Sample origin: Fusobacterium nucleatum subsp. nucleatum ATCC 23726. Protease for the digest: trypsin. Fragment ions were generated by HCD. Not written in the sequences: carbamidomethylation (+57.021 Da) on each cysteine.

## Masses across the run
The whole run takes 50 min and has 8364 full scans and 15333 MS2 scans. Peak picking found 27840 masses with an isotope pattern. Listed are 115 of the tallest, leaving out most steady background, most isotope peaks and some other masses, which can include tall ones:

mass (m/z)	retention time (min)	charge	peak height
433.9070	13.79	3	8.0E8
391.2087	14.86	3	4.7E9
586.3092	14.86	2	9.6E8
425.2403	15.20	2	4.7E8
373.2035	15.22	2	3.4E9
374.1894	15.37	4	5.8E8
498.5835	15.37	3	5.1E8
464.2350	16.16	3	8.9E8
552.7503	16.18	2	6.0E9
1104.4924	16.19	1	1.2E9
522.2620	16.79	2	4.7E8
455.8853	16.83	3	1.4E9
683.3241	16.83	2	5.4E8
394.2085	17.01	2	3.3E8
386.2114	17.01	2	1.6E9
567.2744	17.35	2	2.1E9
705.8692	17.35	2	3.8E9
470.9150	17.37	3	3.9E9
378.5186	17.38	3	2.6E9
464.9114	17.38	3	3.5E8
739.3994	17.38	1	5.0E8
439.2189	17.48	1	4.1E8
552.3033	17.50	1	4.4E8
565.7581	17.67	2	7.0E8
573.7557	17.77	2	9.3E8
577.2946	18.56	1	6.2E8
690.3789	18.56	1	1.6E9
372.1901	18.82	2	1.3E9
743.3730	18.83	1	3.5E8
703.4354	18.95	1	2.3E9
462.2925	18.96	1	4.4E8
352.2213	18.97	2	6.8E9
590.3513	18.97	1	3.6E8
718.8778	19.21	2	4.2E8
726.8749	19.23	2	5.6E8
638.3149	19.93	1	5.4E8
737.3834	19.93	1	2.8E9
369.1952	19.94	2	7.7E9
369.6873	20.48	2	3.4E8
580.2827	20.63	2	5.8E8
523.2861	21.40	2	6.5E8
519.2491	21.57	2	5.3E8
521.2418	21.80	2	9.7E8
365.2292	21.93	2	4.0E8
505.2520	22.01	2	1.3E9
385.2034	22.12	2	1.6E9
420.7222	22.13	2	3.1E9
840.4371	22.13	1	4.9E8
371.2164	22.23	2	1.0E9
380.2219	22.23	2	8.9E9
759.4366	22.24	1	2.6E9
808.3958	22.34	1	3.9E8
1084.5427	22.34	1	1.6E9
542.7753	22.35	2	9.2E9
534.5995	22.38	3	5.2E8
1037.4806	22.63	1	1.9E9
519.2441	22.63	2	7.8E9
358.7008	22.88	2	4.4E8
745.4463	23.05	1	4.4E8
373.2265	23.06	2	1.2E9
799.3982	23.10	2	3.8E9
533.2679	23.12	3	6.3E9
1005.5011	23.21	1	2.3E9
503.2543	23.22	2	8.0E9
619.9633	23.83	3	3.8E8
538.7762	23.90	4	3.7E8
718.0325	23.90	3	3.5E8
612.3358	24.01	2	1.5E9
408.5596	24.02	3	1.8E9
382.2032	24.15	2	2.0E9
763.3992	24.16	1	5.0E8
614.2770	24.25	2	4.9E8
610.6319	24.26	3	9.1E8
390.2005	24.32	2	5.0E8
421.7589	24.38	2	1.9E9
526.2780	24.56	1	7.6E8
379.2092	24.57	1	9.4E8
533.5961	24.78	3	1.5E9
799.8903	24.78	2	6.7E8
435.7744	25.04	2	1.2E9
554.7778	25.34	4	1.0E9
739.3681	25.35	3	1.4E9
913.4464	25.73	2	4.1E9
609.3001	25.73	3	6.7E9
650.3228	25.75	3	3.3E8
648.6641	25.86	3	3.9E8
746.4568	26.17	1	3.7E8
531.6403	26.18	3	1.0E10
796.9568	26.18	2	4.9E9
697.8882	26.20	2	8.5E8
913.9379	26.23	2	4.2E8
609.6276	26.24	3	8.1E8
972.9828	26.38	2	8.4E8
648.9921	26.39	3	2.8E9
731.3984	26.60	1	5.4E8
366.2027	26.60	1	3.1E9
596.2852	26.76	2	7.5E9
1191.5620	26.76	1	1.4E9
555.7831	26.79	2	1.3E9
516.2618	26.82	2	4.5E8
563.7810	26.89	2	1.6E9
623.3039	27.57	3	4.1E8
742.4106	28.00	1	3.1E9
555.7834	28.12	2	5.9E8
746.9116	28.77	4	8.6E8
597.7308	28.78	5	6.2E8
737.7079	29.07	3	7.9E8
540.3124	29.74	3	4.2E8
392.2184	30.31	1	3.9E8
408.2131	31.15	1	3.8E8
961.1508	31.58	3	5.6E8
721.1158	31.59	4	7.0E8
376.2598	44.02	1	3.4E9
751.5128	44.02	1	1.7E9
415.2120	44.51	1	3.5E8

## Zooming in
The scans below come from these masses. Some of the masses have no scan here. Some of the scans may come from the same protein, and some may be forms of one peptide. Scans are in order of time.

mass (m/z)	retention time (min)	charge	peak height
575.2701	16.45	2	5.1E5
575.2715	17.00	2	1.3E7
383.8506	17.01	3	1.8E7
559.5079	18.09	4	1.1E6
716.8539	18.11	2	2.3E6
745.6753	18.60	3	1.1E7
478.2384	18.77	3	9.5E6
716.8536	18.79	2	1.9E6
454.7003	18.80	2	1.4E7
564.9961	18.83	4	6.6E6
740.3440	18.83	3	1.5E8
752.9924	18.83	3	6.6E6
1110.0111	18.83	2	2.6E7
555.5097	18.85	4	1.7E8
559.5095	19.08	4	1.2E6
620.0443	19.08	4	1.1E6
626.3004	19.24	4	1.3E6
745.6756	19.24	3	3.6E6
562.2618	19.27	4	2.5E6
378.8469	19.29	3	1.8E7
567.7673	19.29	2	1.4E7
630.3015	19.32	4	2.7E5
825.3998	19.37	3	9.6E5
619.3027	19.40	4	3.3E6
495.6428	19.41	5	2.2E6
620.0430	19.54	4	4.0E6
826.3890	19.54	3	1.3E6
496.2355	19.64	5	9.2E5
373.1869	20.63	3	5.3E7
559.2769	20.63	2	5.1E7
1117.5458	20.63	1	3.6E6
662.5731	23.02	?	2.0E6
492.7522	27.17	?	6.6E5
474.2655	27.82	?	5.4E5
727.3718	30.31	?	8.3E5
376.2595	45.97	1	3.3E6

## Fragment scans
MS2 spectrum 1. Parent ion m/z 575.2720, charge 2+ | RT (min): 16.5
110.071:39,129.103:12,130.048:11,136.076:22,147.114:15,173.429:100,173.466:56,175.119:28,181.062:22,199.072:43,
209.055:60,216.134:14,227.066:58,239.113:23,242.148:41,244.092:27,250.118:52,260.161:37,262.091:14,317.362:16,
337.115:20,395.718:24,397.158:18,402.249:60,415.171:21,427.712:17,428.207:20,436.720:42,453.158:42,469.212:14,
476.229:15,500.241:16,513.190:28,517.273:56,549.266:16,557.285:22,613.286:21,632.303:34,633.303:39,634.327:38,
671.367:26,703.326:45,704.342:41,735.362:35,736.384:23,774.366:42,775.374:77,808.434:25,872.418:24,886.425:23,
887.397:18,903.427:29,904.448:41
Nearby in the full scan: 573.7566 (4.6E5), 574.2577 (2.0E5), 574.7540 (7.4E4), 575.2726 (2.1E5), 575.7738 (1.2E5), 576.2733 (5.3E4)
Best match: NYHTLM(ox)NP(ox)K (confidence 90%)
Peak identities: 147.114 is y1, 260.161 is y2, 634.327 is y5, 735.362 is y6, 872.418 is y7, 436.720 is y7++, 415.171 is b3, 129.103 is y1-H2O, 808.434 is y7-CH4SO, 427.712 is y7-H2O++, 428.207 is y7-NH3++, 397.158 is b3-H2O, 250.118 is a2, 110.071 is H immonium, 136.076 is Y immonium

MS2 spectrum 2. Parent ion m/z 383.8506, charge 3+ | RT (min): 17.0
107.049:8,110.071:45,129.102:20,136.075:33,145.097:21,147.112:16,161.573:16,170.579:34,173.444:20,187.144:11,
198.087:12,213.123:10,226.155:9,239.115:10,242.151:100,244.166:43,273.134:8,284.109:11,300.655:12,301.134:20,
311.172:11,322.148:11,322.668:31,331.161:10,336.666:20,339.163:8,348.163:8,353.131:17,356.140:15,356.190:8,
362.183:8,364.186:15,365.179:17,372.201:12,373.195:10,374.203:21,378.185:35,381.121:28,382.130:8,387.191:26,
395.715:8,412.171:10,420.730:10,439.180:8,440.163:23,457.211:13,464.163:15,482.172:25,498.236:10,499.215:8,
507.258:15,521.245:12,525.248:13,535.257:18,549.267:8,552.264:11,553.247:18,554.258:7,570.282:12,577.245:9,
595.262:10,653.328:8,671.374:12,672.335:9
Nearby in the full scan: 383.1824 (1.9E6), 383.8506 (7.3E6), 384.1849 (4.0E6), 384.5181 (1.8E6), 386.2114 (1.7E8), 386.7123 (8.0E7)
Best match: not identified

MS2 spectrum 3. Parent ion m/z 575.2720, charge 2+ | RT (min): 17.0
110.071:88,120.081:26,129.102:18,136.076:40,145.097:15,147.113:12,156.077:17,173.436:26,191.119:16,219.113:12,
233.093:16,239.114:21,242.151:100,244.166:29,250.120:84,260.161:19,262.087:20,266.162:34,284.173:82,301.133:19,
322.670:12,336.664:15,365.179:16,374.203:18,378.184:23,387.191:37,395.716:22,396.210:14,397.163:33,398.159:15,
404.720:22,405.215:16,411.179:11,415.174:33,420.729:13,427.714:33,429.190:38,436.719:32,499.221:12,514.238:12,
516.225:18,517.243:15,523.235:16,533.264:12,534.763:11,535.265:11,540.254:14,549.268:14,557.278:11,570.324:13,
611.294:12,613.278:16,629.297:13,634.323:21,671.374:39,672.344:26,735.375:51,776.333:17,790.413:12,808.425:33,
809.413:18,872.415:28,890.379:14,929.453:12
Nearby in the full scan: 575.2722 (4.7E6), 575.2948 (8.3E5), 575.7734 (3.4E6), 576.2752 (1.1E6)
Same precursor as scan 1. Recurring here: that scan's b3, y1, y2, y5, y6, y7 and y7++.
Best match: NYHTLM(ox)NP(ox)K (confidence 90%)
Peak identities: 147.113 is y1, 260.161 is y2, 374.203 is y3, 634.323 is y5, 735.375 is y6, 872.415 is y7, 436.719 is y7++, 415.174 is b3, 516.225 is b4, 629.297 is b5, 776.333 is b6, 890.379 is b7, 129.102 is y1-H2O, 242.151 is y2-H2O, 570.324 is y5-CH4SO, 671.374 is y6-CH4SO, 404.720 is y7-CH4SO++, 427.714 is y7-H2O++, 397.163 is b3-H2O, 611.294 is b5-H2O, 250.120 is a2, 110.071 is H immonium, 136.076 is Y immonium

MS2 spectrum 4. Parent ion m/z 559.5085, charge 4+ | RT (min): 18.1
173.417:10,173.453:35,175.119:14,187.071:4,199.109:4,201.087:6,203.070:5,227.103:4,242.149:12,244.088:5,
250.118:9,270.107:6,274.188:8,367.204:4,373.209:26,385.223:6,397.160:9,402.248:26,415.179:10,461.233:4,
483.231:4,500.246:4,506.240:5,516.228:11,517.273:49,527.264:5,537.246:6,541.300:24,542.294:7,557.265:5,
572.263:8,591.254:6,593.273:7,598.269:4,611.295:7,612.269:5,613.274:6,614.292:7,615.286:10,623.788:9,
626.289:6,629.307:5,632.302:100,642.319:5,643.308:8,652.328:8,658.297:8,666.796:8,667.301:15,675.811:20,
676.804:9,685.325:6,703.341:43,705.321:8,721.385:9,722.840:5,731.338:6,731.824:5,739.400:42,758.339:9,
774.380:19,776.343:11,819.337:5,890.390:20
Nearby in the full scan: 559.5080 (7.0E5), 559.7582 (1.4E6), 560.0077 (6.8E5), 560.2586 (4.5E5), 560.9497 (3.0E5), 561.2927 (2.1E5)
Relative to scan 3, this peptide measures about 1085.48 Da heavier. Shared peaks include scan 3's b3, b4, b5, b6 and b7.
Best match: NYHTLM(ox)NP(ox)KDSQAADDQVR (confidence 70%) / anything else (confidence 30%)
Peak identities: 175.119 is y1, 274.188 is y2, 402.248 is y3, 517.273 is y4, 632.302 is y5, 703.341 is y6, 774.380 is y7, 415.179 is b3, 516.228 is b4, 629.307 is b5, 776.343 is b6, 890.390 is b7, 623.788 is b10++, 667.301 is b11++, 731.338 is b12++, 385.223 is y3-NH3, 500.246 is y4-NH3, 614.292 is y5-H2O, 615.286 is y5-NH3, 685.325 is y6-H2O, 397.160 is b3-H2O, 611.295 is b5-H2O, 758.339 is b6-H2O, 557.265 is b9-H2O++, 658.297 is b11-H2O++, 250.118 is a2, 187.071 is internal AD, 242.149 is internal P(ox)K, 643.308 is internal P(ox)KDSQA

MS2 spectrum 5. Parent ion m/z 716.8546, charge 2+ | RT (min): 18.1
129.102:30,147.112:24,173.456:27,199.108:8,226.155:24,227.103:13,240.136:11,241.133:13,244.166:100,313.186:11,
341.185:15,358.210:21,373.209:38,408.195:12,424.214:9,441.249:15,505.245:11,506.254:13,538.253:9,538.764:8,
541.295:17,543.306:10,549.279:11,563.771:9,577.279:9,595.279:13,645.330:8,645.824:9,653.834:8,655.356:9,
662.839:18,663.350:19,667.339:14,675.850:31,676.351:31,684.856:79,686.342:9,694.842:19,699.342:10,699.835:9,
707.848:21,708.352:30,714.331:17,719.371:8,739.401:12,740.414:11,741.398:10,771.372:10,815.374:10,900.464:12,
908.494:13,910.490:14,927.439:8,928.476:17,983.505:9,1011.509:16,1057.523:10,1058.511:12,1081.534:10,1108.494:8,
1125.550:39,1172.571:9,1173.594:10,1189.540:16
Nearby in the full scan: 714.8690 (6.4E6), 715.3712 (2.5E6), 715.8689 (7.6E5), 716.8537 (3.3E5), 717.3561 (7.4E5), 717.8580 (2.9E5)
Best match: (ac)-TRNYHTLM(ox)NPK (confidence 65%) / anything else (confidence 35%)
Peak identities: 147.112 is y1, 244.166 is y2, 358.210 is y3, 505.245 is y4, 719.371 is y6, 645.330 is y10++, 577.279 is b4, 714.331 is b5, 815.374 is b6, 408.195 is b6++, 928.476 is b7, 538.253 is b8++, 1189.540 is b9, 595.279 is b9++, 129.102 is y1-H2O, 226.155 is y2-H2O, 341.185 is y3-NH3, 441.249 is y4-CH4SO, 1011.509 is b8-CH4SO, 1125.550 is b9-CH4SO, 549.279 is a4, 686.342 is a5, 900.464 is a7, 684.856 is p-CH4SO++, 707.848 is p-H2O++, 708.352 is p-NH3++

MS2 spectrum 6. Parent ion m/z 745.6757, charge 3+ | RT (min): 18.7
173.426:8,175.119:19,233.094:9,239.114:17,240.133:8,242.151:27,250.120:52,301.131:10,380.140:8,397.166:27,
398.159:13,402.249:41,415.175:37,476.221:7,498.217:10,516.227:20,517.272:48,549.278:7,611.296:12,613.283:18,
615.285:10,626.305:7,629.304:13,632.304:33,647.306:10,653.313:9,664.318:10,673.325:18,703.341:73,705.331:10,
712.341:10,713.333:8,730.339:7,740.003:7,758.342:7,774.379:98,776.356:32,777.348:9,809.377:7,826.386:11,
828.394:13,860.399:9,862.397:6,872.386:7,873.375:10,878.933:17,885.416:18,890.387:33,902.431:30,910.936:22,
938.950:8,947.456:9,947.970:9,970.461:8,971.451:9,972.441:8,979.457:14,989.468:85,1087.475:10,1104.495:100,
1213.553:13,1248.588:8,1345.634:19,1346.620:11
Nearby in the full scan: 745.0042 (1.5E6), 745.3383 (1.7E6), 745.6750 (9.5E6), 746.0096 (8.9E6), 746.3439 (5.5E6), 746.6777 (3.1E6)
Against scan 1, the neutral mass is about 1085.48 Da heavier. The peaks in common include that scan's b3. Shifted by that mass, divided by the ion's charge: that scan's y2 to 1345.634 (y12 here), y7++ to 979.457 (y17++ here).
Best match: NYHTLM(ox)NP(ox)KDSQAADDQVR (confidence 70%) / anything else (confidence 30%)
Peak identities: 175.119 is y1, 402.249 is y3, 517.272 is y4, 632.304 is y5, 703.341 is y6, 774.379 is y7, 902.431 is y8, 989.468 is y9, 1104.495 is y10, 1345.634 is y12, 673.325 is y12++, 730.339 is y13++, 860.399 is y15++, 910.936 is y16++, 979.457 is y17++, 415.175 is b3, 516.227 is b4, 629.304 is b5, 890.387 is b7, 615.285 is y5-NH3, 885.416 is y8-NH3, 971.451 is y9-H2O, 972.441 is y9-NH3, 1087.475 is y10-NH3, 664.318 is y12-H2O++, 878.933 is y16-CH4SO++, 947.456 is y17-CH4SO++, 970.461 is y17-H2O++, 397.166 is b3-H2O, 498.217 is b4-H2O, 611.296 is b5-H2O, 712.341 is b6-CH4SO, 758.342 is b6-H2O, 826.386 is b7-CH4SO, 872.386 is b7-H2O, 250.120 is a2, 740.003 is p-NH3+++, 239.114 is internal HT, 242.151 is internal P(ox)K, 301.131 is internal YH, 476.221 is internal TLM(ox)N

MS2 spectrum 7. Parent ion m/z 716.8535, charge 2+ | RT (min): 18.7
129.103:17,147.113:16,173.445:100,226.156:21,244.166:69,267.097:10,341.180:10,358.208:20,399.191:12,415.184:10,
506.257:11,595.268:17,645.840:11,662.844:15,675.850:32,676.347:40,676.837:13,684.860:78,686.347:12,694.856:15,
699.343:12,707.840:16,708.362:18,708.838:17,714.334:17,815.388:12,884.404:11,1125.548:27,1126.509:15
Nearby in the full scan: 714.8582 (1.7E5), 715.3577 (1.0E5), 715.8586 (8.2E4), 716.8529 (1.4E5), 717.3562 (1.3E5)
Best match: (ac)-TRNYHTLM(ox)NPK (confidence 85%) / anything else (confidence 15%)
Peak identities: 147.113 is y1, 244.166 is y2, 358.208 is y3, 714.334 is b5, 815.388 is b6, 595.268 is b9++, 129.103 is y1-H2O, 226.156 is y2-H2O, 341.180 is y3-NH3, 399.191 is b6-H2O++, 1125.548 is b9-CH4SO, 684.860 is p-CH4SO++, 707.840 is p-H2O++

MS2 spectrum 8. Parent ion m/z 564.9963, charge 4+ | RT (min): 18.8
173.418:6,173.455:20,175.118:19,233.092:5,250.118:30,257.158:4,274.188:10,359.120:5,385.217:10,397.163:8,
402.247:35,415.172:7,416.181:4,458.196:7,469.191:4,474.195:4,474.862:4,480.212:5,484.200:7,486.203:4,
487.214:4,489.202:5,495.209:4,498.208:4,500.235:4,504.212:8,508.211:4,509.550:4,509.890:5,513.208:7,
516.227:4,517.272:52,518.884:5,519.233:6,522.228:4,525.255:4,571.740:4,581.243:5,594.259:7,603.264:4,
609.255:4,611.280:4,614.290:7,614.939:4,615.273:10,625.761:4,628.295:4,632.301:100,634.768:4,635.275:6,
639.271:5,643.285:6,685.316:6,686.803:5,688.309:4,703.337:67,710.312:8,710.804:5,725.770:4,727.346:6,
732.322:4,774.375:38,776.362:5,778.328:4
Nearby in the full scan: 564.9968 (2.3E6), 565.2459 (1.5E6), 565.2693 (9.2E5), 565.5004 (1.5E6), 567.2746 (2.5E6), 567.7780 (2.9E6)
Best match: NYHTLM(ox)NPKDSQAADDQVR + a calcium ion in place of two protons (+37.947 Da) (site open) (confidence 90%)
Peak identities: 175.118 is y1, 274.188 is y2, 402.247 is y3, 517.272 is y4, 632.301 is y5, 703.337 is y6, 774.375 is y7, 614.939 is y16+++, 415.172 is b3, 516.227 is b4, 495.209 is b12+++, 518.884 is b13+++, 257.158 is y2-NH3, 385.217 is y3-NH3, 614.290 is y5-H2O, 615.273 is y5-NH3, 732.322 is y13-H2O++, 397.163 is b3-H2O, 498.208 is b4-H2O, 250.118 is a2, 359.120 is internal DDQ

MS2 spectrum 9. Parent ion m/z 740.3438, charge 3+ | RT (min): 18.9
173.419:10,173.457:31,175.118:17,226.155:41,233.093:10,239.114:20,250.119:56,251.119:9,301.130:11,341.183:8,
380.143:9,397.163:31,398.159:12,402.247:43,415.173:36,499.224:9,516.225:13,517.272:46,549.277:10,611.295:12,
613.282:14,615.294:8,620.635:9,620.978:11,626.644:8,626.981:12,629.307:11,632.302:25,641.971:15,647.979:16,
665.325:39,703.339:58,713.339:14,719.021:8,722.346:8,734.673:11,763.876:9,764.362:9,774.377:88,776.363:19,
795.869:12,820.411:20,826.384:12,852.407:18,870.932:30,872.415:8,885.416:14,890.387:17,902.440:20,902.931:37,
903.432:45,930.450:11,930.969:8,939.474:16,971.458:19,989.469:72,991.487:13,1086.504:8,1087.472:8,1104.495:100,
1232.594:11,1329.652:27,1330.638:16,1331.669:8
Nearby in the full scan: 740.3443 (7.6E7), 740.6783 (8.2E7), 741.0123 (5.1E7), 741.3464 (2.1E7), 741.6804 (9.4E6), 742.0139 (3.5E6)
Relative to scan 8, this peptide measures about 37.95 Da lighter. Shared peaks include that scan's b3, b4, y1, y3, y4, y5, y6 and y7.
Best match: NYHTLM(ox)NPKDSQAADDQVR (confidence 99%)
Peak identities: 175.118 is y1, 402.247 is y3, 517.272 is y4, 632.302 is y5, 703.339 is y6, 774.377 is y7, 902.440 is y8, 989.469 is y9, 1104.495 is y10, 1232.594 is y11, 1329.652 is y12, 665.325 is y12++, 722.346 is y13++, 795.869 is y14++, 852.407 is y15++, 902.931 is y16++, 971.458 is y17++, 647.979 is y17+++, 415.173 is b3, 516.225 is b4, 629.307 is b5, 890.387 is b7, 885.416 is y8-NH3, 1087.472 is y10-NH3, 713.339 is y13-H2O++, 820.411 is y15-CH4SO++, 870.932 is y16-CH4SO++, 397.163 is b3-H2O, 611.295 is b5-H2O, 826.384 is b7-CH4SO, 250.119 is a2, 734.673 is p-NH3+++, 226.155 is internal PK, 239.114 is internal HT, 301.130 is internal YH, 341.183 is internal PKD, 903.432 is y16++ M+1

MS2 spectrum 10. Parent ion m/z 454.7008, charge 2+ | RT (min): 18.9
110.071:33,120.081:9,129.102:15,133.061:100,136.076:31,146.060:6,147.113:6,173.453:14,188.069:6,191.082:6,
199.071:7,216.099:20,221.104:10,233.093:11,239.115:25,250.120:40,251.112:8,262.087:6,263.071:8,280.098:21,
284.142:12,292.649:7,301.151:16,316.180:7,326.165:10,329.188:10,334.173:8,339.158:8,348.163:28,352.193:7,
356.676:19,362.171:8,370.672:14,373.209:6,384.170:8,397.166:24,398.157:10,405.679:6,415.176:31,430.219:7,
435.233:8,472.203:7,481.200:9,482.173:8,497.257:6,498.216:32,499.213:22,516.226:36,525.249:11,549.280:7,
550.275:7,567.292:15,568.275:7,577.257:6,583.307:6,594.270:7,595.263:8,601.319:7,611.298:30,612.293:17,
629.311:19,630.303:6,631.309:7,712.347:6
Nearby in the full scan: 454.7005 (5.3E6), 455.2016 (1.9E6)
Relative to scan 3, this peptide measures about 241.14 Da lighter. The peaks in common include that scan's b3, b4 and b5. Shifted by that mass: scan 3's y3 to 133.061 (y1 here).
Best match: NYHTLM(ox)N (confidence 95%)
Peak identities: 133.061 is y1, 280.098 is y2, 415.176 is b3, 516.226 is b4, 629.311 is b5, 216.099 is y2-CH4SO, 262.087 is y2-H2O, 263.071 is y2-NH3, 567.292 is y5-CH4SO, 397.166 is b3-H2O, 498.216 is b4-H2O, 611.298 is b5-H2O, 612.293 is b5-NH3, 712.347 is b6-CH4SO, 250.120 is a2, 221.104 is internal HT-H2O, 239.115 is internal HT, 110.071 is H immonium, 136.076 is Y immonium

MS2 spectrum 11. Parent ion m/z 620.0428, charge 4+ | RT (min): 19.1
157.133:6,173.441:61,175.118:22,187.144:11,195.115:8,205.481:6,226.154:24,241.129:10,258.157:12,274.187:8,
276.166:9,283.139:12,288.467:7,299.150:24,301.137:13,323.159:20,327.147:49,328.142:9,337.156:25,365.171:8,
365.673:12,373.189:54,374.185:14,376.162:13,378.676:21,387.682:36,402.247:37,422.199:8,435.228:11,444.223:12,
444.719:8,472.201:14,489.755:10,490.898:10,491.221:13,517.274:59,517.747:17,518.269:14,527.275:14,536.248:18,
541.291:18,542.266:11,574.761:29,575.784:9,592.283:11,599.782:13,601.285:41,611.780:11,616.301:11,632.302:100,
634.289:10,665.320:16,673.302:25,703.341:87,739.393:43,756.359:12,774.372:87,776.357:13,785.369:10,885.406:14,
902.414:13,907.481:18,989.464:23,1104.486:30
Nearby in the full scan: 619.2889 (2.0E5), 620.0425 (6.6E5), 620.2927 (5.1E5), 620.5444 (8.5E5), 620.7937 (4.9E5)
Compared with scan 9, this peptide measures about 258.13 Da heavier. Recurring here: scan 9's y3, y4, y5, y6, y7, y9, y10 and y12++. Moved by the same mass: that scan's b3 to 673.302 (b5 here).
Best match: TRN(deam)YHTLM(ox)NPKDSQAADDQVR (confidence 98%)
Peak identities: 175.118 is y1, 274.187 is y2, 402.247 is y3, 517.274 is y4, 632.302 is y5, 703.341 is y6, 774.372 is y7, 989.464 is y9, 1104.486 is y10, 665.320 is y12++, 258.157 is b2, 373.189 is b3, 536.248 is b4, 673.302 is b5, 337.156 is b5++, 387.682 is b6++, 444.223 is b7++, 517.747 is b8++, 574.761 is b9++, 592.283 is b15+++, 756.359 is y7-H2O, 885.406 is y8-NH3, 241.129 is b2-NH3, 378.676 is b6-H2O++, 226.154 is internal PK

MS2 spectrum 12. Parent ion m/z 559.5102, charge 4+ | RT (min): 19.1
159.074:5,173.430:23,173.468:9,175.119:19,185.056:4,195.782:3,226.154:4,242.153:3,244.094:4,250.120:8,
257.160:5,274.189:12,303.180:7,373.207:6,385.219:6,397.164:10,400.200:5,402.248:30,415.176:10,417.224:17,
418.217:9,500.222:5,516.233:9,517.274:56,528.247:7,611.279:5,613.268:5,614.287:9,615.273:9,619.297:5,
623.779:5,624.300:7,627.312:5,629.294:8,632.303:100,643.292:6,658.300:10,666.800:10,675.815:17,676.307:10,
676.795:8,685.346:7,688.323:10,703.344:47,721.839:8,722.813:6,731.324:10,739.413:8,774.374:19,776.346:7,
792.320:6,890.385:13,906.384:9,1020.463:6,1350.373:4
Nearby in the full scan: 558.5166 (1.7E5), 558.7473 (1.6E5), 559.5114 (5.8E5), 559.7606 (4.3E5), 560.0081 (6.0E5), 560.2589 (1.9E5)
Relative to scan 9, the neutral mass is about 16.00 Da heavier. The peaks in common include that scan's b3, b5, y1, y3, y4, y5, y6 and y7. Shifted by that mass: that scan's b7 to 906.384.
Best match: NYHTLM(diox)NPKDSQAADDQVR (confidence 85%) / anything else (confidence 15%)
Peak identities: 175.119 is y1, 274.189 is y2, 402.248 is y3, 517.274 is y4, 632.303 is y5, 703.344 is y6, 774.374 is y7, 415.176 is b3, 629.294 is b5, 792.320 is b6, 906.384 is b7, 623.779 is b10++, 731.324 is b12++, 257.160 is y2-NH3, 385.219 is y3-NH3, 614.287 is y5-H2O, 615.273 is y5-NH3, 397.164 is b3-H2O, 658.300 is b11-H2O++, 722.813 is b12-NH3++, 250.120 is a2, 226.154 is internal PK, 244.094 is internal DQ, 627.312 is internal PKDSQA

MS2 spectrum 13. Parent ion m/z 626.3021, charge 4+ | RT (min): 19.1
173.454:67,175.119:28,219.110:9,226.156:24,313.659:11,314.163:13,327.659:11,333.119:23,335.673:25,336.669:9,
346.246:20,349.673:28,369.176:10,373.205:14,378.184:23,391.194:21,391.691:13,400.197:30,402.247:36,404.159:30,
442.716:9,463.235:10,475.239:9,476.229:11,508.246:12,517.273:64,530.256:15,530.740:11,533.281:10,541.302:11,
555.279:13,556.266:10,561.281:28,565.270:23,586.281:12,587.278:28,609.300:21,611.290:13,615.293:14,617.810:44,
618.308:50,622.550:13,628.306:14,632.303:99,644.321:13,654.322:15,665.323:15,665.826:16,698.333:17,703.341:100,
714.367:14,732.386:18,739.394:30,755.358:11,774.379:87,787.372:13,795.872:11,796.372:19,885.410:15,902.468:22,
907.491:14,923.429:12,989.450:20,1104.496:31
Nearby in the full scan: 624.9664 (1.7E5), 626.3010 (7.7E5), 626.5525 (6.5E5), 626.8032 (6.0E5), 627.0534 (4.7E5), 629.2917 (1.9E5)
Against scan 11, this peptide measures about 25.04 Da heavier. Shared peaks include scan 11's y1, y3, y4, y5, y6, y7, y10 and y12++. Moved by the same mass, divided by the ion's charge: that scan's b4 to 561.281, b5 to 698.333, b5++ to 349.673, b6++ to 400.197, b8++ to 530.256.
Best match: (+26)-TRNYHTLM(ox)NPKDSQAADDQVR (confidence 70%) / anything else (confidence 30%)
Peak identities: 175.119 is y1, 402.247 is y3, 517.273 is y4, 632.303 is y5, 703.341 is y6, 774.379 is y7, 1104.496 is y10, 665.323 is y12++, 795.872 is y14++, 561.281 is b4, 698.333 is b5, 349.673 is b5++, 400.197 is b6++, 530.256 is b8++, 587.278 is b9++, 885.410 is y8-NH3, 442.716 is y8-H2O++, 391.194 is b6-H2O++, 533.281 is a4, 226.156 is internal PK, 665.826 is y12++ M+1, 796.372 is y14++ M+1

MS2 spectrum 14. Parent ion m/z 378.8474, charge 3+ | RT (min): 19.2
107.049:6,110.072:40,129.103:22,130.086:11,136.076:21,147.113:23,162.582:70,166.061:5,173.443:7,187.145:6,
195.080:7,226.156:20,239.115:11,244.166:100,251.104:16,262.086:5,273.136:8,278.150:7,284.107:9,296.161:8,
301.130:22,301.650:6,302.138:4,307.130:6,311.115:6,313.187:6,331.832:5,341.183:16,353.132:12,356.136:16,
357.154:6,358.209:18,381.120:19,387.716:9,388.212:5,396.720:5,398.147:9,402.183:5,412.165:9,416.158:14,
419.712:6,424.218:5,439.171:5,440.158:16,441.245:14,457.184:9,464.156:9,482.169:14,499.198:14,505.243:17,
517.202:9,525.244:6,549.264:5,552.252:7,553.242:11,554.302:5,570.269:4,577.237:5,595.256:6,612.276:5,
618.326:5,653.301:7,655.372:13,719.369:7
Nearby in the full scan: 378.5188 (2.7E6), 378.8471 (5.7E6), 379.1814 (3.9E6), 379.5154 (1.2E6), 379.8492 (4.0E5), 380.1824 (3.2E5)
Compared with scan 7, the neutral mass is about 298.17 Da lighter. Recurring here: scan 7's y1, y2 and y3. Shifted by that mass: scan 7's b5 to 416.158 (b3 here).
Best match: N(deam)YHTLM(ox)NPK (confidence 98%)
Peak identities: 147.113 is y1, 244.166 is y2, 358.209 is y3, 505.243 is y4, 618.326 is y5, 719.369 is y6, 416.158 is b3, 517.202 is b4, 129.103 is y1-H2O, 130.086 is y1-NH3, 226.156 is y2-H2O, 341.183 is y3-NH3, 441.245 is y4-CH4SO, 419.712 is y7-H2O++, 398.147 is b3-H2O, 499.198 is b4-H2O, 612.276 is b5-H2O, 307.130 is b5-NH3++, 251.104 is a2, 239.115 is internal HT, 262.086 is internal M(ox)N, 273.136 is internal YH-CO, 301.130 is internal YH, 110.072 is H immonium, 136.076 is Y immonium

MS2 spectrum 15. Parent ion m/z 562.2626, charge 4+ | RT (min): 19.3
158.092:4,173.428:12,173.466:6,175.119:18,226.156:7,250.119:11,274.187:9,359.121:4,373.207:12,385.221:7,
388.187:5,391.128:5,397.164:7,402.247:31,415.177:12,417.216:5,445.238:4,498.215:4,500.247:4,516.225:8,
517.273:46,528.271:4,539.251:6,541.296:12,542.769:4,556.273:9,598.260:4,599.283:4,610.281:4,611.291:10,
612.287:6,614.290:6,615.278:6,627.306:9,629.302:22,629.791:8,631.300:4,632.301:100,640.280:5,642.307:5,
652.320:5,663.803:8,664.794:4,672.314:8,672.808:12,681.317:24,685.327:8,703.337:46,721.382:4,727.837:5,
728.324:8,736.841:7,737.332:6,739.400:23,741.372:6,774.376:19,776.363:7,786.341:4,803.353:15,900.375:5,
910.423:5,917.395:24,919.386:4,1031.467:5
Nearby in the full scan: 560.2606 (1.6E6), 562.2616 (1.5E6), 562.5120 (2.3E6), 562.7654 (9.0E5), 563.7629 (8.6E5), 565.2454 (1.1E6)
Best match: none found

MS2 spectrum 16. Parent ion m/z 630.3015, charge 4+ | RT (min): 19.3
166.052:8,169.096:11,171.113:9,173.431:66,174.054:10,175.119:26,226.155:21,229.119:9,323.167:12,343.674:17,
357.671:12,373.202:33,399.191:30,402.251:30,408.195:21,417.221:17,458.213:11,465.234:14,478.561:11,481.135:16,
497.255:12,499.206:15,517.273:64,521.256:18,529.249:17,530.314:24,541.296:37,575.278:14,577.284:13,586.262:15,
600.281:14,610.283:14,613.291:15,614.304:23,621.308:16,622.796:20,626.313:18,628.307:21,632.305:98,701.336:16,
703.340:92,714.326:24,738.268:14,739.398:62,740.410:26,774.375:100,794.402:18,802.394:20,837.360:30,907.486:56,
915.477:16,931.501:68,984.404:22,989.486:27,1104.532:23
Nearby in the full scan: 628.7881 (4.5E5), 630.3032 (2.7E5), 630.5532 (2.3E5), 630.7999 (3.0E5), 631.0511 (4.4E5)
Best match: (ac)-TRNYHTLM(ox)NPKDSQAADDQVR (confidence 30%) / anything else (confidence 70%)
Peak identities: 175.119 is y1, 402.251 is y3, 517.273 is y4, 632.305 is y5, 703.340 is y6, 774.375 is y7, 577.284 is b4, 714.326 is b5, 357.671 is b5++, 408.195 is b6++, 399.191 is b6-H2O++, 529.249 is b8-H2O++, 586.262 is b9-H2O++, 614.304 is p-CH4SO++++

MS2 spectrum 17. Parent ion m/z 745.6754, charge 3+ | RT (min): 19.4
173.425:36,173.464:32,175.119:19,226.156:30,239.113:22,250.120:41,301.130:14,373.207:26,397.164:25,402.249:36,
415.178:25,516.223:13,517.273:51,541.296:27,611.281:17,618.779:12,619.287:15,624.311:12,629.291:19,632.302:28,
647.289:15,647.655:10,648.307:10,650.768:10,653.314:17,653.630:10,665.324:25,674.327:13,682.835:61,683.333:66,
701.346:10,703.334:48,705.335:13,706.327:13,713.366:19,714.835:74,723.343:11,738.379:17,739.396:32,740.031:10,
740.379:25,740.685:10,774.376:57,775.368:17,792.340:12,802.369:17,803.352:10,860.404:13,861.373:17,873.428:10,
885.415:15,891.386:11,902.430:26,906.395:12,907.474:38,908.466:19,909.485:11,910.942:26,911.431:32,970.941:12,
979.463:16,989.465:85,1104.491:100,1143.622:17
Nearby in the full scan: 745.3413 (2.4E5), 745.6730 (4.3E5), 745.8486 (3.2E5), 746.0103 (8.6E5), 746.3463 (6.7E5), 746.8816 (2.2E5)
Same neutral mass as scan 12, in a different charge state and at about the same time. Shared peaks include that scan's b3, b7, y1, y3, y4, y5, y6 and y7.
Best match: NYHTLM(diox)NPKDSQAADDQVR (confidence 90%)
Peak identities: 175.119 is y1, 402.249 is y3, 517.273 is y4, 632.302 is y5, 703.334 is y6, 774.376 is y7, 902.430 is y8, 989.465 is y9, 1104.491 is y10, 665.324 is y12++, 860.404 is y15++, 910.942 is y16++, 979.463 is y17++, 415.178 is b3, 516.223 is b4, 792.340 is b6, 906.395 is b7, 802.369 is b14++, 885.415 is y8-NH3, 970.941 is y17-NH3++, 397.164 is b3-H2O, 250.120 is a2, 226.156 is internal PK, 239.113 is internal HT, 301.130 is internal YH

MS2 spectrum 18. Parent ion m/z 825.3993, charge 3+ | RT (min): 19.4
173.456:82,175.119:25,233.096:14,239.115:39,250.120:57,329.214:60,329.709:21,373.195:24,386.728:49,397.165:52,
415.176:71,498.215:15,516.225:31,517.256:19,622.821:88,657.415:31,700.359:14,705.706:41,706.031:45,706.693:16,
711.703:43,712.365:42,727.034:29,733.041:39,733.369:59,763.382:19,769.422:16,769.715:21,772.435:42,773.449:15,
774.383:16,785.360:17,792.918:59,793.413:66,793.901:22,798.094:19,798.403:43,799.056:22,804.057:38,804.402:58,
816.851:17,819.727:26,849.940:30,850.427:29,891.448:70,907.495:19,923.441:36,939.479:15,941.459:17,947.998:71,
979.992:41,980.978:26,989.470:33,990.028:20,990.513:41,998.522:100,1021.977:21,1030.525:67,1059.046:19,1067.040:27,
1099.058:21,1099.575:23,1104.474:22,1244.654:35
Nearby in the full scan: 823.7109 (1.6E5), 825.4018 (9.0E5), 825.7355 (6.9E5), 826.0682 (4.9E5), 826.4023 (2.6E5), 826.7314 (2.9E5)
Against scan 9, this peptide measures about 255.17 Da heavier. Shared peaks include scan 9's b3, b4 and y1. Shifted by that mass, divided by the ion's charge: that scan's y3 to 657.415 (y5 here), y4 to 772.435 (y6 here), y9 to 1244.654 (y11 here), y12++ to 792.918 (y14++ here), y13++ to 849.940 (y15++ here).
Best match: NYHTLM(ox)NPKDSQAADDQVRVR (confidence 99%)
Peak identities: 175.119 is y1, 657.415 is y5, 329.214 is y5++, 772.435 is y6, 386.728 is y6++, 1244.654 is y11, 622.821 is y11++, 792.918 is y14++, 849.940 is y15++, 923.441 is y16++, 979.992 is y17++, 1030.525 is y18++, 1099.058 is y19++, 733.041 is y19+++, 415.176 is b3, 516.225 is b4, 947.998 is y17-CH4SO++, 998.522 is y18-CH4SO++, 397.165 is b3-H2O, 498.215 is b4-H2O, 785.360 is b14-H2O++, 250.120 is a2, 819.727 is p-NH3+++, 793.413 is y14++ M+1

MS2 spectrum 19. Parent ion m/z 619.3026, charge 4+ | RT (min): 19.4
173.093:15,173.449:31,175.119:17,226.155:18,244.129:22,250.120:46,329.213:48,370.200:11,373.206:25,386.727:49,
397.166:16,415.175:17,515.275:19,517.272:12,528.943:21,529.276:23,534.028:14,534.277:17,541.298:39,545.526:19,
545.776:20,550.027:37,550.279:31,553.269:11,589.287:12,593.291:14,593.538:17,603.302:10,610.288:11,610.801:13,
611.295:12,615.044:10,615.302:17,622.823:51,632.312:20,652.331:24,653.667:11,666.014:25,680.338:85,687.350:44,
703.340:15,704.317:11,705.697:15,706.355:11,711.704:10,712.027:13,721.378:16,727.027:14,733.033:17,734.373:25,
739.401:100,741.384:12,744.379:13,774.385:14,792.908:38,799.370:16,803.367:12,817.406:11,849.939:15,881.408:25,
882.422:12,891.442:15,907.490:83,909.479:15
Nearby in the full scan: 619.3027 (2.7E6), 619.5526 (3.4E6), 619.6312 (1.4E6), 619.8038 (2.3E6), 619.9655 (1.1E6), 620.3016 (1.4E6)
The same neutral mass as scan 18, in a different charge state and at about the same time. Shared peaks include scan 18's b3, y1, y5++, y6++, y11++, y14++, y15++ and y19+++.
Best match: NYHTLM(ox)NPKDSQAADDQVRVR (confidence 99%)
Peak identities: 175.119 is y1, 329.213 is y5++, 386.727 is y6++, 515.275 is y9++, 622.823 is y11++, 680.338 is y12++, 744.379 is y13++, 792.908 is y14++, 528.943 is y14+++, 849.939 is y15++, 653.667 is y17+++, 687.350 is y18+++, 733.033 is y19+++, 550.027 is y19++++, 415.175 is b3, 397.166 is b3-H2O, 611.295 is b5-H2O, 250.120 is a2, 603.302 is p-CH4SO++++, 615.044 is p-NH3++++, 529.276 is y14+++ M+1, 550.279 is y19++++ M+1

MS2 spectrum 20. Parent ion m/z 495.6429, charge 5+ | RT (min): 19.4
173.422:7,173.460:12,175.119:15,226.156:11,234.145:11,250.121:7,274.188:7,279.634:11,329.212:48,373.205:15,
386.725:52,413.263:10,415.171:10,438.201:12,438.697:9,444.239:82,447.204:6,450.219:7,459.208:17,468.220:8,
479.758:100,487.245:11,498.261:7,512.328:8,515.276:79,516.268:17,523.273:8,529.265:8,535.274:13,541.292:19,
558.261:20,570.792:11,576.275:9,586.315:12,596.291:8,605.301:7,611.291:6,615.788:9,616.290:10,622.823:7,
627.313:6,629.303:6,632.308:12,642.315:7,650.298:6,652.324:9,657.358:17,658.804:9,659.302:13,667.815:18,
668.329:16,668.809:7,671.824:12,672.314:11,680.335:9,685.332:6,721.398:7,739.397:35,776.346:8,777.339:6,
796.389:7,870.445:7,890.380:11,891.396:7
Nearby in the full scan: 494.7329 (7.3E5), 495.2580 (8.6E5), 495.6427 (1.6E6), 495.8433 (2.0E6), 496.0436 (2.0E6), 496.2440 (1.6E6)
Same neutral mass as scan 18, in a different charge state and at about the same time. The peaks in common include scan 18's b3, y1, y5++, y6++ and y11++.
Best match: NYHTLM(ox)NPKDSQAADDQVRVR (confidence 99%)
Peak identities: 175.119 is y1, 274.188 is y2, 329.212 is y5++, 386.725 is y6++, 444.239 is y7++, 479.758 is y8++, 515.276 is y9++, 622.823 is y11++, 680.335 is y12++, 415.171 is b3, 629.303 is b5, 776.346 is b6, 890.380 is b7, 558.261 is b9++, 615.788 is b10++, 659.302 is b11++, 413.263 is y3-NH3, 512.328 is y4-NH3, 870.445 is y7-NH3, 570.792 is y10-NH3++, 671.824 is y12-NH3++, 611.291 is b5-H2O, 650.298 is b11-H2O++, 250.121 is a2, 226.156 is internal PK, 627.313 is internal PKDSQA, 616.290 is b10++ M+1

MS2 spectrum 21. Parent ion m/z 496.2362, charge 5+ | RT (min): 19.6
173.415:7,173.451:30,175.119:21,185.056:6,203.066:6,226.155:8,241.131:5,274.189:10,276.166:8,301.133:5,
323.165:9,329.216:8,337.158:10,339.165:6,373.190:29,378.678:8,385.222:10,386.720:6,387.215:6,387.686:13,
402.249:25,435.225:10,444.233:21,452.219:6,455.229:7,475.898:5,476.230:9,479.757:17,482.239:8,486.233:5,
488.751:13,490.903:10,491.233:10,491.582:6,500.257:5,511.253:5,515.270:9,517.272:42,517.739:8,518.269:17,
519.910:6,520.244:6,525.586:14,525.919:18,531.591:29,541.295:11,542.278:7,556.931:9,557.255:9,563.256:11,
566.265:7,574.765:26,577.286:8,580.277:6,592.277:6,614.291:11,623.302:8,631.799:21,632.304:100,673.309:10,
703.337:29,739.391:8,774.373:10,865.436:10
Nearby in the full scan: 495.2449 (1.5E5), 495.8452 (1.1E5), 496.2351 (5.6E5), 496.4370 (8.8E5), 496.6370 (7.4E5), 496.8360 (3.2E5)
Same neutral mass as scan 11, at another charge and at about the same time. Recurring here: that scan's b15+++, y1, y2, y3, y4, y5, y6 and y7.
Best match: TRN(deam)YHTLM(ox)NPKDSQAADDQVR (confidence 95%)
Peak identities: 175.119 is y1, 274.189 is y2, 402.249 is y3, 517.272 is y4, 632.304 is y5, 703.337 is y6, 774.373 is y7, 373.190 is b3, 673.309 is b5, 337.158 is b5++, 387.686 is b6++, 444.233 is b7++, 517.739 is b8++, 574.765 is b9++, 623.302 is b10++, 525.919 is b13+++, 592.277 is b15+++, 385.222 is y3-NH3, 500.257 is y4-NH3, 614.291 is y5-H2O, 486.233 is y9-H2O++, 241.131 is b2-NH3, 378.678 is b6-H2O++, 435.225 is b7-H2O++, 185.056 is internal DS-H2O, 203.066 is internal DS, 226.155 is internal PK, 301.133 is internal YH, 455.229 is internal NPKD

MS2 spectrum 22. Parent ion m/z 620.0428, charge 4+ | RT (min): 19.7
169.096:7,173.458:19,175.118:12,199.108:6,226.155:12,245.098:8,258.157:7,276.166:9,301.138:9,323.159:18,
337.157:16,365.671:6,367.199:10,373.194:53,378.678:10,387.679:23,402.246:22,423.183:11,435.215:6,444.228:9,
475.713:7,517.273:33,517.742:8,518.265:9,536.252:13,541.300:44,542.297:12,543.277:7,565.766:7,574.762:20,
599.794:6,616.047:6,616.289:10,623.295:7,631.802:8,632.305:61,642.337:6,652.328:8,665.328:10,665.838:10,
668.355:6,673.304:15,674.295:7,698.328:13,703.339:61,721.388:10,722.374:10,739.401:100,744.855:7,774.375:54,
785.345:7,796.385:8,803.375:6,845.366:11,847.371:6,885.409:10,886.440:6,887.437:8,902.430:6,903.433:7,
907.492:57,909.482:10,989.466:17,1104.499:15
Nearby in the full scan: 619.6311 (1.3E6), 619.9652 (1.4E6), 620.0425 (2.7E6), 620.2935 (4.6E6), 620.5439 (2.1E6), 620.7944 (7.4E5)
Same precursor as scan 11. The peaks in common include that scan's y3, y4, y5, y6, y7, y9, y10 and y12++.
Best match: TRN(deam)YHTLM(ox)NPKDSQAADDQVR (confidence 95%)
Peak identities: 175.118 is y1, 402.246 is y3, 517.273 is y4, 632.305 is y5, 703.339 is y6, 774.375 is y7, 902.430 is y8, 989.466 is y9, 1104.499 is y10, 665.328 is y12++, 258.157 is b2, 536.252 is b4, 673.304 is b5, 337.157 is b5++, 387.679 is b6++, 887.437 is b7, 444.228 is b7++, 517.742 is b8++, 574.762 is b9++, 623.295 is b10++, 744.855 is b12++, 885.409 is y8-NH3, 378.678 is b6-H2O++, 435.215 is b7-H2O++, 565.766 is b9-H2O++, 226.155 is internal PK, 903.433 is y8 M+1

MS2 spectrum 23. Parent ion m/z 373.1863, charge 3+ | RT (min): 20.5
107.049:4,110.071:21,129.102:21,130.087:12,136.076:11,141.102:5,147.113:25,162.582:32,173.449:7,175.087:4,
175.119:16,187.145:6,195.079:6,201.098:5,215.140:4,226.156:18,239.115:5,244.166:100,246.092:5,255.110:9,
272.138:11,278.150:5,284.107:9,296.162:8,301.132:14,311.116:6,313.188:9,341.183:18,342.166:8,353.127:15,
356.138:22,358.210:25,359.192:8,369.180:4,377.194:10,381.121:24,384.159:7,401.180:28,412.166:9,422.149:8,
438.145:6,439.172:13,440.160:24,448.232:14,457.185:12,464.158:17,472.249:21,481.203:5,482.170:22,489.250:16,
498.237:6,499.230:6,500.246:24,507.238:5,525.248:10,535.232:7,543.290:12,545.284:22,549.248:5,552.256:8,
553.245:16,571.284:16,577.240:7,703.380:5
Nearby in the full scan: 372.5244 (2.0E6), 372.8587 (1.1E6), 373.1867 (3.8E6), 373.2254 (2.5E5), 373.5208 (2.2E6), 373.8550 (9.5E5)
Relative to scan 14, this peptide measures about 16.98 Da lighter. The peaks in common include that scan's y1, y2 and y3.
Best match: NYHTLMNPK (confidence 99%)
Peak identities: 147.113 is y1, 244.166 is y2, 358.210 is y3, 489.250 is y4, 703.380 is y6, 129.102 is y1-H2O, 130.087 is y1-NH3, 226.156 is y2-H2O, 341.183 is y3-NH3, 110.071 is H immonium, 136.076 is Y immonium

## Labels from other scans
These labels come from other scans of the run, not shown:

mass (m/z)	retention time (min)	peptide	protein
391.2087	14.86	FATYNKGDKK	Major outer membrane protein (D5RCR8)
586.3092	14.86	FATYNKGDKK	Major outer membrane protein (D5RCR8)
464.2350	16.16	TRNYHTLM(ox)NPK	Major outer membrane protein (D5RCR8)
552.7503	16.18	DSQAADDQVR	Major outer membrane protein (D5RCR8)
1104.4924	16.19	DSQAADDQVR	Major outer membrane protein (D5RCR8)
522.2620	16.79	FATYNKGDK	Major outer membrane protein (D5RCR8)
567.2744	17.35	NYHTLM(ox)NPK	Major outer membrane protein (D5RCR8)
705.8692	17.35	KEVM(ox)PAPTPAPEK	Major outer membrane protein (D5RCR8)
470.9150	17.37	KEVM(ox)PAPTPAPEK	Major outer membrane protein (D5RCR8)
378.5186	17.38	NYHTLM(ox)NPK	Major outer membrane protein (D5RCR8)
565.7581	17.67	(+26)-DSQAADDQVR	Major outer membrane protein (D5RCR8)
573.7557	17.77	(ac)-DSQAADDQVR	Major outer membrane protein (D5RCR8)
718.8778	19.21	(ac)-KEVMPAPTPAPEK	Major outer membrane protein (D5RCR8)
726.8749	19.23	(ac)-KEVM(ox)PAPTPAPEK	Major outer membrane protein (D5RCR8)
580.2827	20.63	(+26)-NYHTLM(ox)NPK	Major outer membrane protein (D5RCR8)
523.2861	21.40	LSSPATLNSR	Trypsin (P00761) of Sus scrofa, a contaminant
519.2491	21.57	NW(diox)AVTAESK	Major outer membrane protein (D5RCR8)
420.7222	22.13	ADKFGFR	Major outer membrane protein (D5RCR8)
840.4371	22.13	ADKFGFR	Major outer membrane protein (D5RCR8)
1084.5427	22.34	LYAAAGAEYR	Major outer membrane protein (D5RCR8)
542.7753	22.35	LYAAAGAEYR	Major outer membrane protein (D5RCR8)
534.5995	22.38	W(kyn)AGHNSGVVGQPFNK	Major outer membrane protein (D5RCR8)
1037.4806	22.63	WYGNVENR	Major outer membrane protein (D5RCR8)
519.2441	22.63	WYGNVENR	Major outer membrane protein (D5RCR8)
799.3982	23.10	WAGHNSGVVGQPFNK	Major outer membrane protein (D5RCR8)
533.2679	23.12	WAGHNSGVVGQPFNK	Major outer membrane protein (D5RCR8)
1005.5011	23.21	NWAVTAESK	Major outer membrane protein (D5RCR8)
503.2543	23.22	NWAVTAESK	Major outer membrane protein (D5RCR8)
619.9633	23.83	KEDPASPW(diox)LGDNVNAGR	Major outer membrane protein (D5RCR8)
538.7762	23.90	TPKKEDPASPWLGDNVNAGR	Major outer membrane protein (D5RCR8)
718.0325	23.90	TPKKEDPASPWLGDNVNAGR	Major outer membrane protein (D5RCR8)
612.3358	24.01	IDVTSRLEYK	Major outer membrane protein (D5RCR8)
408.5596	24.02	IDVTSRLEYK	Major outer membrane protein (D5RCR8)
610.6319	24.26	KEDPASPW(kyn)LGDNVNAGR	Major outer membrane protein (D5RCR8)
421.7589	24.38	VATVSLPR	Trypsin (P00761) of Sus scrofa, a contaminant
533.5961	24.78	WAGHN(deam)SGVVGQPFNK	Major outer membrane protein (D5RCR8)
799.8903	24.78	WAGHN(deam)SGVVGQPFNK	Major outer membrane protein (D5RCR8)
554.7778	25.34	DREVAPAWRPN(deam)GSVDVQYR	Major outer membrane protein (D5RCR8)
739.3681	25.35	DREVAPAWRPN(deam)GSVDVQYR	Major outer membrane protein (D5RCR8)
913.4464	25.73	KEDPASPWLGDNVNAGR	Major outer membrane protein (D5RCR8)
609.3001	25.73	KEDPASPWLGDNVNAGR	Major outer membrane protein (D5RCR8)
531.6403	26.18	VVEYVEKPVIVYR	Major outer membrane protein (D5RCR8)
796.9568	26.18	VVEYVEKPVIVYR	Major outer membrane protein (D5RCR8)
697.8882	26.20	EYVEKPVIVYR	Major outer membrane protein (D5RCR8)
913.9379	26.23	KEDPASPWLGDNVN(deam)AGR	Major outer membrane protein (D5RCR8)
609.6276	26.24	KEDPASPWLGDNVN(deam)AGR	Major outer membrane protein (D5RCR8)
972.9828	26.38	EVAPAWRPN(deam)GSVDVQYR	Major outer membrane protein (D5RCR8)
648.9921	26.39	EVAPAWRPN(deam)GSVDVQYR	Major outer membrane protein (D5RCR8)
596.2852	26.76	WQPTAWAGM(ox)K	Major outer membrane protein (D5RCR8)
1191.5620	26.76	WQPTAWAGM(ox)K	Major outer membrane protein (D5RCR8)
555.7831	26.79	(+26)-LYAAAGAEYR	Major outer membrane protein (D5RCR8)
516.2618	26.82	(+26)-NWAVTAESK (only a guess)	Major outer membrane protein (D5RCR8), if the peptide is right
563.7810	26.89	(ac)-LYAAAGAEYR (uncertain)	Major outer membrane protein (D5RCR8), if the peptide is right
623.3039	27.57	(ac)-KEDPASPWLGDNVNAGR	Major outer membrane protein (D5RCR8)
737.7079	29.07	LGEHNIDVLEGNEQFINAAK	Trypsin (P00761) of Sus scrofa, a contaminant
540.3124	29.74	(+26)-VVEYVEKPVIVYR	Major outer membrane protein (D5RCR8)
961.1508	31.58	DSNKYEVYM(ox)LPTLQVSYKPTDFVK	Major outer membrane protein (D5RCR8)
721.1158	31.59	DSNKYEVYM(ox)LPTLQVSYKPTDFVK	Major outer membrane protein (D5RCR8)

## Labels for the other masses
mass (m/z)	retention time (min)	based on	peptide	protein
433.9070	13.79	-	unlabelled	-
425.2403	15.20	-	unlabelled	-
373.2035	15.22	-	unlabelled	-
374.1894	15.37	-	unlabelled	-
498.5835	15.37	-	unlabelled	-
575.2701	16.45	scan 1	NYHTLM(ox)NP(ox)K	Major outer membrane protein (D5RCR8)
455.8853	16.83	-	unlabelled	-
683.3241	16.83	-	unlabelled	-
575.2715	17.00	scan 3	NYHTLM(ox)NP(ox)K	Major outer membrane protein (D5RCR8)
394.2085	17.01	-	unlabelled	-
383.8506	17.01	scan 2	unlabelled	-
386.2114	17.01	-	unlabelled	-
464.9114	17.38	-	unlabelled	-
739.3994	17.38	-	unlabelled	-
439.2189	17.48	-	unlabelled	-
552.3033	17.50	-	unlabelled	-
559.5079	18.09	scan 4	NYHTLM(ox)NP(ox)KDSQAADDQVR (uncertain)	Major outer membrane protein (D5RCR8), if the peptide is right
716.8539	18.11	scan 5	(ac)-TRNYHTLM(ox)NPK (uncertain)	Major outer membrane protein (D5RCR8), if the peptide is right
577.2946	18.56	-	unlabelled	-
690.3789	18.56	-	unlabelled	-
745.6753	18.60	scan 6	NYHTLM(ox)NP(ox)KDSQAADDQVR (uncertain)	Major outer membrane protein (D5RCR8), if the peptide is right
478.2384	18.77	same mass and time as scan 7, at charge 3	(ac)-TRNYHTLM(ox)NPK	Major outer membrane protein (D5RCR8)
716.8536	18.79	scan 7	(ac)-TRNYHTLM(ox)NPK	Major outer membrane protein (D5RCR8)
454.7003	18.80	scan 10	NYHTLM(ox)N	Major outer membrane protein (D5RCR8)
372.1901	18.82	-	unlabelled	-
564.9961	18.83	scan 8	NYHTLM(ox)NPKDSQAADDQVR and a calcium ion in place of two protons (+37.947 Da), position not fixed by the fragments	Major outer membrane protein (D5RCR8)
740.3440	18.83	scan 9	NYHTLM(ox)NPKDSQAADDQVR	Major outer membrane protein (D5RCR8)
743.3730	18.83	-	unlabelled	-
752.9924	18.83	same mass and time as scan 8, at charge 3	NYHTLM(ox)NPKDSQAADDQVR with a calcium ion in place of two protons (+37.947 Da) (unlocalised)	Major outer membrane protein (D5RCR8)
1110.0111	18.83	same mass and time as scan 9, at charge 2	NYHTLM(ox)NPKDSQAADDQVR	Major outer membrane protein (D5RCR8)
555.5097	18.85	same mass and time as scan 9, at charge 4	NYHTLM(ox)NPKDSQAADDQVR	Major outer membrane protein (D5RCR8)
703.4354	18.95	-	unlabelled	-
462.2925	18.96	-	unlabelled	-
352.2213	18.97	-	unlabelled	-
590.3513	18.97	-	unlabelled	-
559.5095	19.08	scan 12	NYHTLM(diox)NPKDSQAADDQVR	Major outer membrane protein (D5RCR8)
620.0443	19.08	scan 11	TRN(deam)YHTLM(ox)NPKDSQAADDQVR	Major outer membrane protein (D5RCR8)
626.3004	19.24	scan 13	(+26)-TRNYHTLM(ox)NPKDSQAADDQVR (uncertain)	Major outer membrane protein (D5RCR8), if the peptide is right
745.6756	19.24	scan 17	NYHTLM(diox)NPKDSQAADDQVR	Major outer membrane protein (D5RCR8)
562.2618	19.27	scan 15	unlabelled	-
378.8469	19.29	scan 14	N(deam)YHTLM(ox)NPK	Major outer membrane protein (D5RCR8)
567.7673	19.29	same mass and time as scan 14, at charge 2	N(deam)YHTLM(ox)NPK	Major outer membrane protein (D5RCR8)
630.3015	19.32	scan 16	(ac)-TRNYHTLM(ox)NPKDSQAADDQVR (only a guess)	Major outer membrane protein (D5RCR8), if the peptide is right
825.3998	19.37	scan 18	NYHTLM(ox)NPKDSQAADDQVRVR	Major outer membrane protein (D5RCR8)
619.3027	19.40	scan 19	NYHTLM(ox)NPKDSQAADDQVRVR	Major outer membrane protein (D5RCR8)
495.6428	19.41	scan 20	NYHTLM(ox)NPKDSQAADDQVRVR	Major outer membrane protein (D5RCR8)
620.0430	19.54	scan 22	TRN(deam)YHTLM(ox)NPKDSQAADDQVR	Major outer membrane protein (D5RCR8)
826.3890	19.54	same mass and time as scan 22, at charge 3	TRN(deam)YHTLM(ox)NPKDSQAADDQVR	Major outer membrane protein (D5RCR8)
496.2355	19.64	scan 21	TRN(deam)YHTLM(ox)NPKDSQAADDQVR	Major outer membrane protein (D5RCR8)
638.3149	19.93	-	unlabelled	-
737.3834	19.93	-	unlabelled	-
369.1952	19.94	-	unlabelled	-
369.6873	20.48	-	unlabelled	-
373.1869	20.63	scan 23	NYHTLMNPK	Major outer membrane protein (D5RCR8)
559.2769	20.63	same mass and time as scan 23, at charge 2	NYHTLMNPK	Major outer membrane protein (D5RCR8)
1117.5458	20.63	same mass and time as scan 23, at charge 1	NYHTLMNPK	Major outer membrane protein (D5RCR8)
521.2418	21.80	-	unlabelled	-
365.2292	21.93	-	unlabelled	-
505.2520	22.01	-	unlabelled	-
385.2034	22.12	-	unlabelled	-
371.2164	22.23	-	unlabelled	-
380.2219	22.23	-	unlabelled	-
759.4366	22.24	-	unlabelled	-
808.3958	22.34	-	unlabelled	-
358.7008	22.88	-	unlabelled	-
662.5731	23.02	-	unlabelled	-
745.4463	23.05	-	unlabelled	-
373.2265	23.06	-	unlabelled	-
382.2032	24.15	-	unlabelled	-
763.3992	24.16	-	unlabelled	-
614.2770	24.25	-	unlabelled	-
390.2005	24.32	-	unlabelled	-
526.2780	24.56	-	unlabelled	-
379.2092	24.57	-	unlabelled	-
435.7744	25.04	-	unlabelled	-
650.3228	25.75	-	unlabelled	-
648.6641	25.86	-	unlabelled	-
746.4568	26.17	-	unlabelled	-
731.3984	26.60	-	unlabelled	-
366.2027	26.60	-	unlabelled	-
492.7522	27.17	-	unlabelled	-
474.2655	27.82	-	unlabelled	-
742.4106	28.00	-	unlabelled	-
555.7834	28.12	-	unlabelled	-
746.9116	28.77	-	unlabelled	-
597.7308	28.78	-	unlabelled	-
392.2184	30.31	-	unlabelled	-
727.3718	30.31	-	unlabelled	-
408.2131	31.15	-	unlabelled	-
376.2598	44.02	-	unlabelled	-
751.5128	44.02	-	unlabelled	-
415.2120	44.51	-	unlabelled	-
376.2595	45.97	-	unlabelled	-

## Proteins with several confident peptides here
- Scans 1, 3, 7, 8, 9, 10, 11, 12, 14, 17, 18, 19, 20, 21, 22 and 23: 6 peptides of Major outer membrane protein (HMPREF0397_1003, D5RCR8). These scans cover residues 112-134 of its 368 residues. Scans 4, 5, 6, 13 and 16 may belong here too.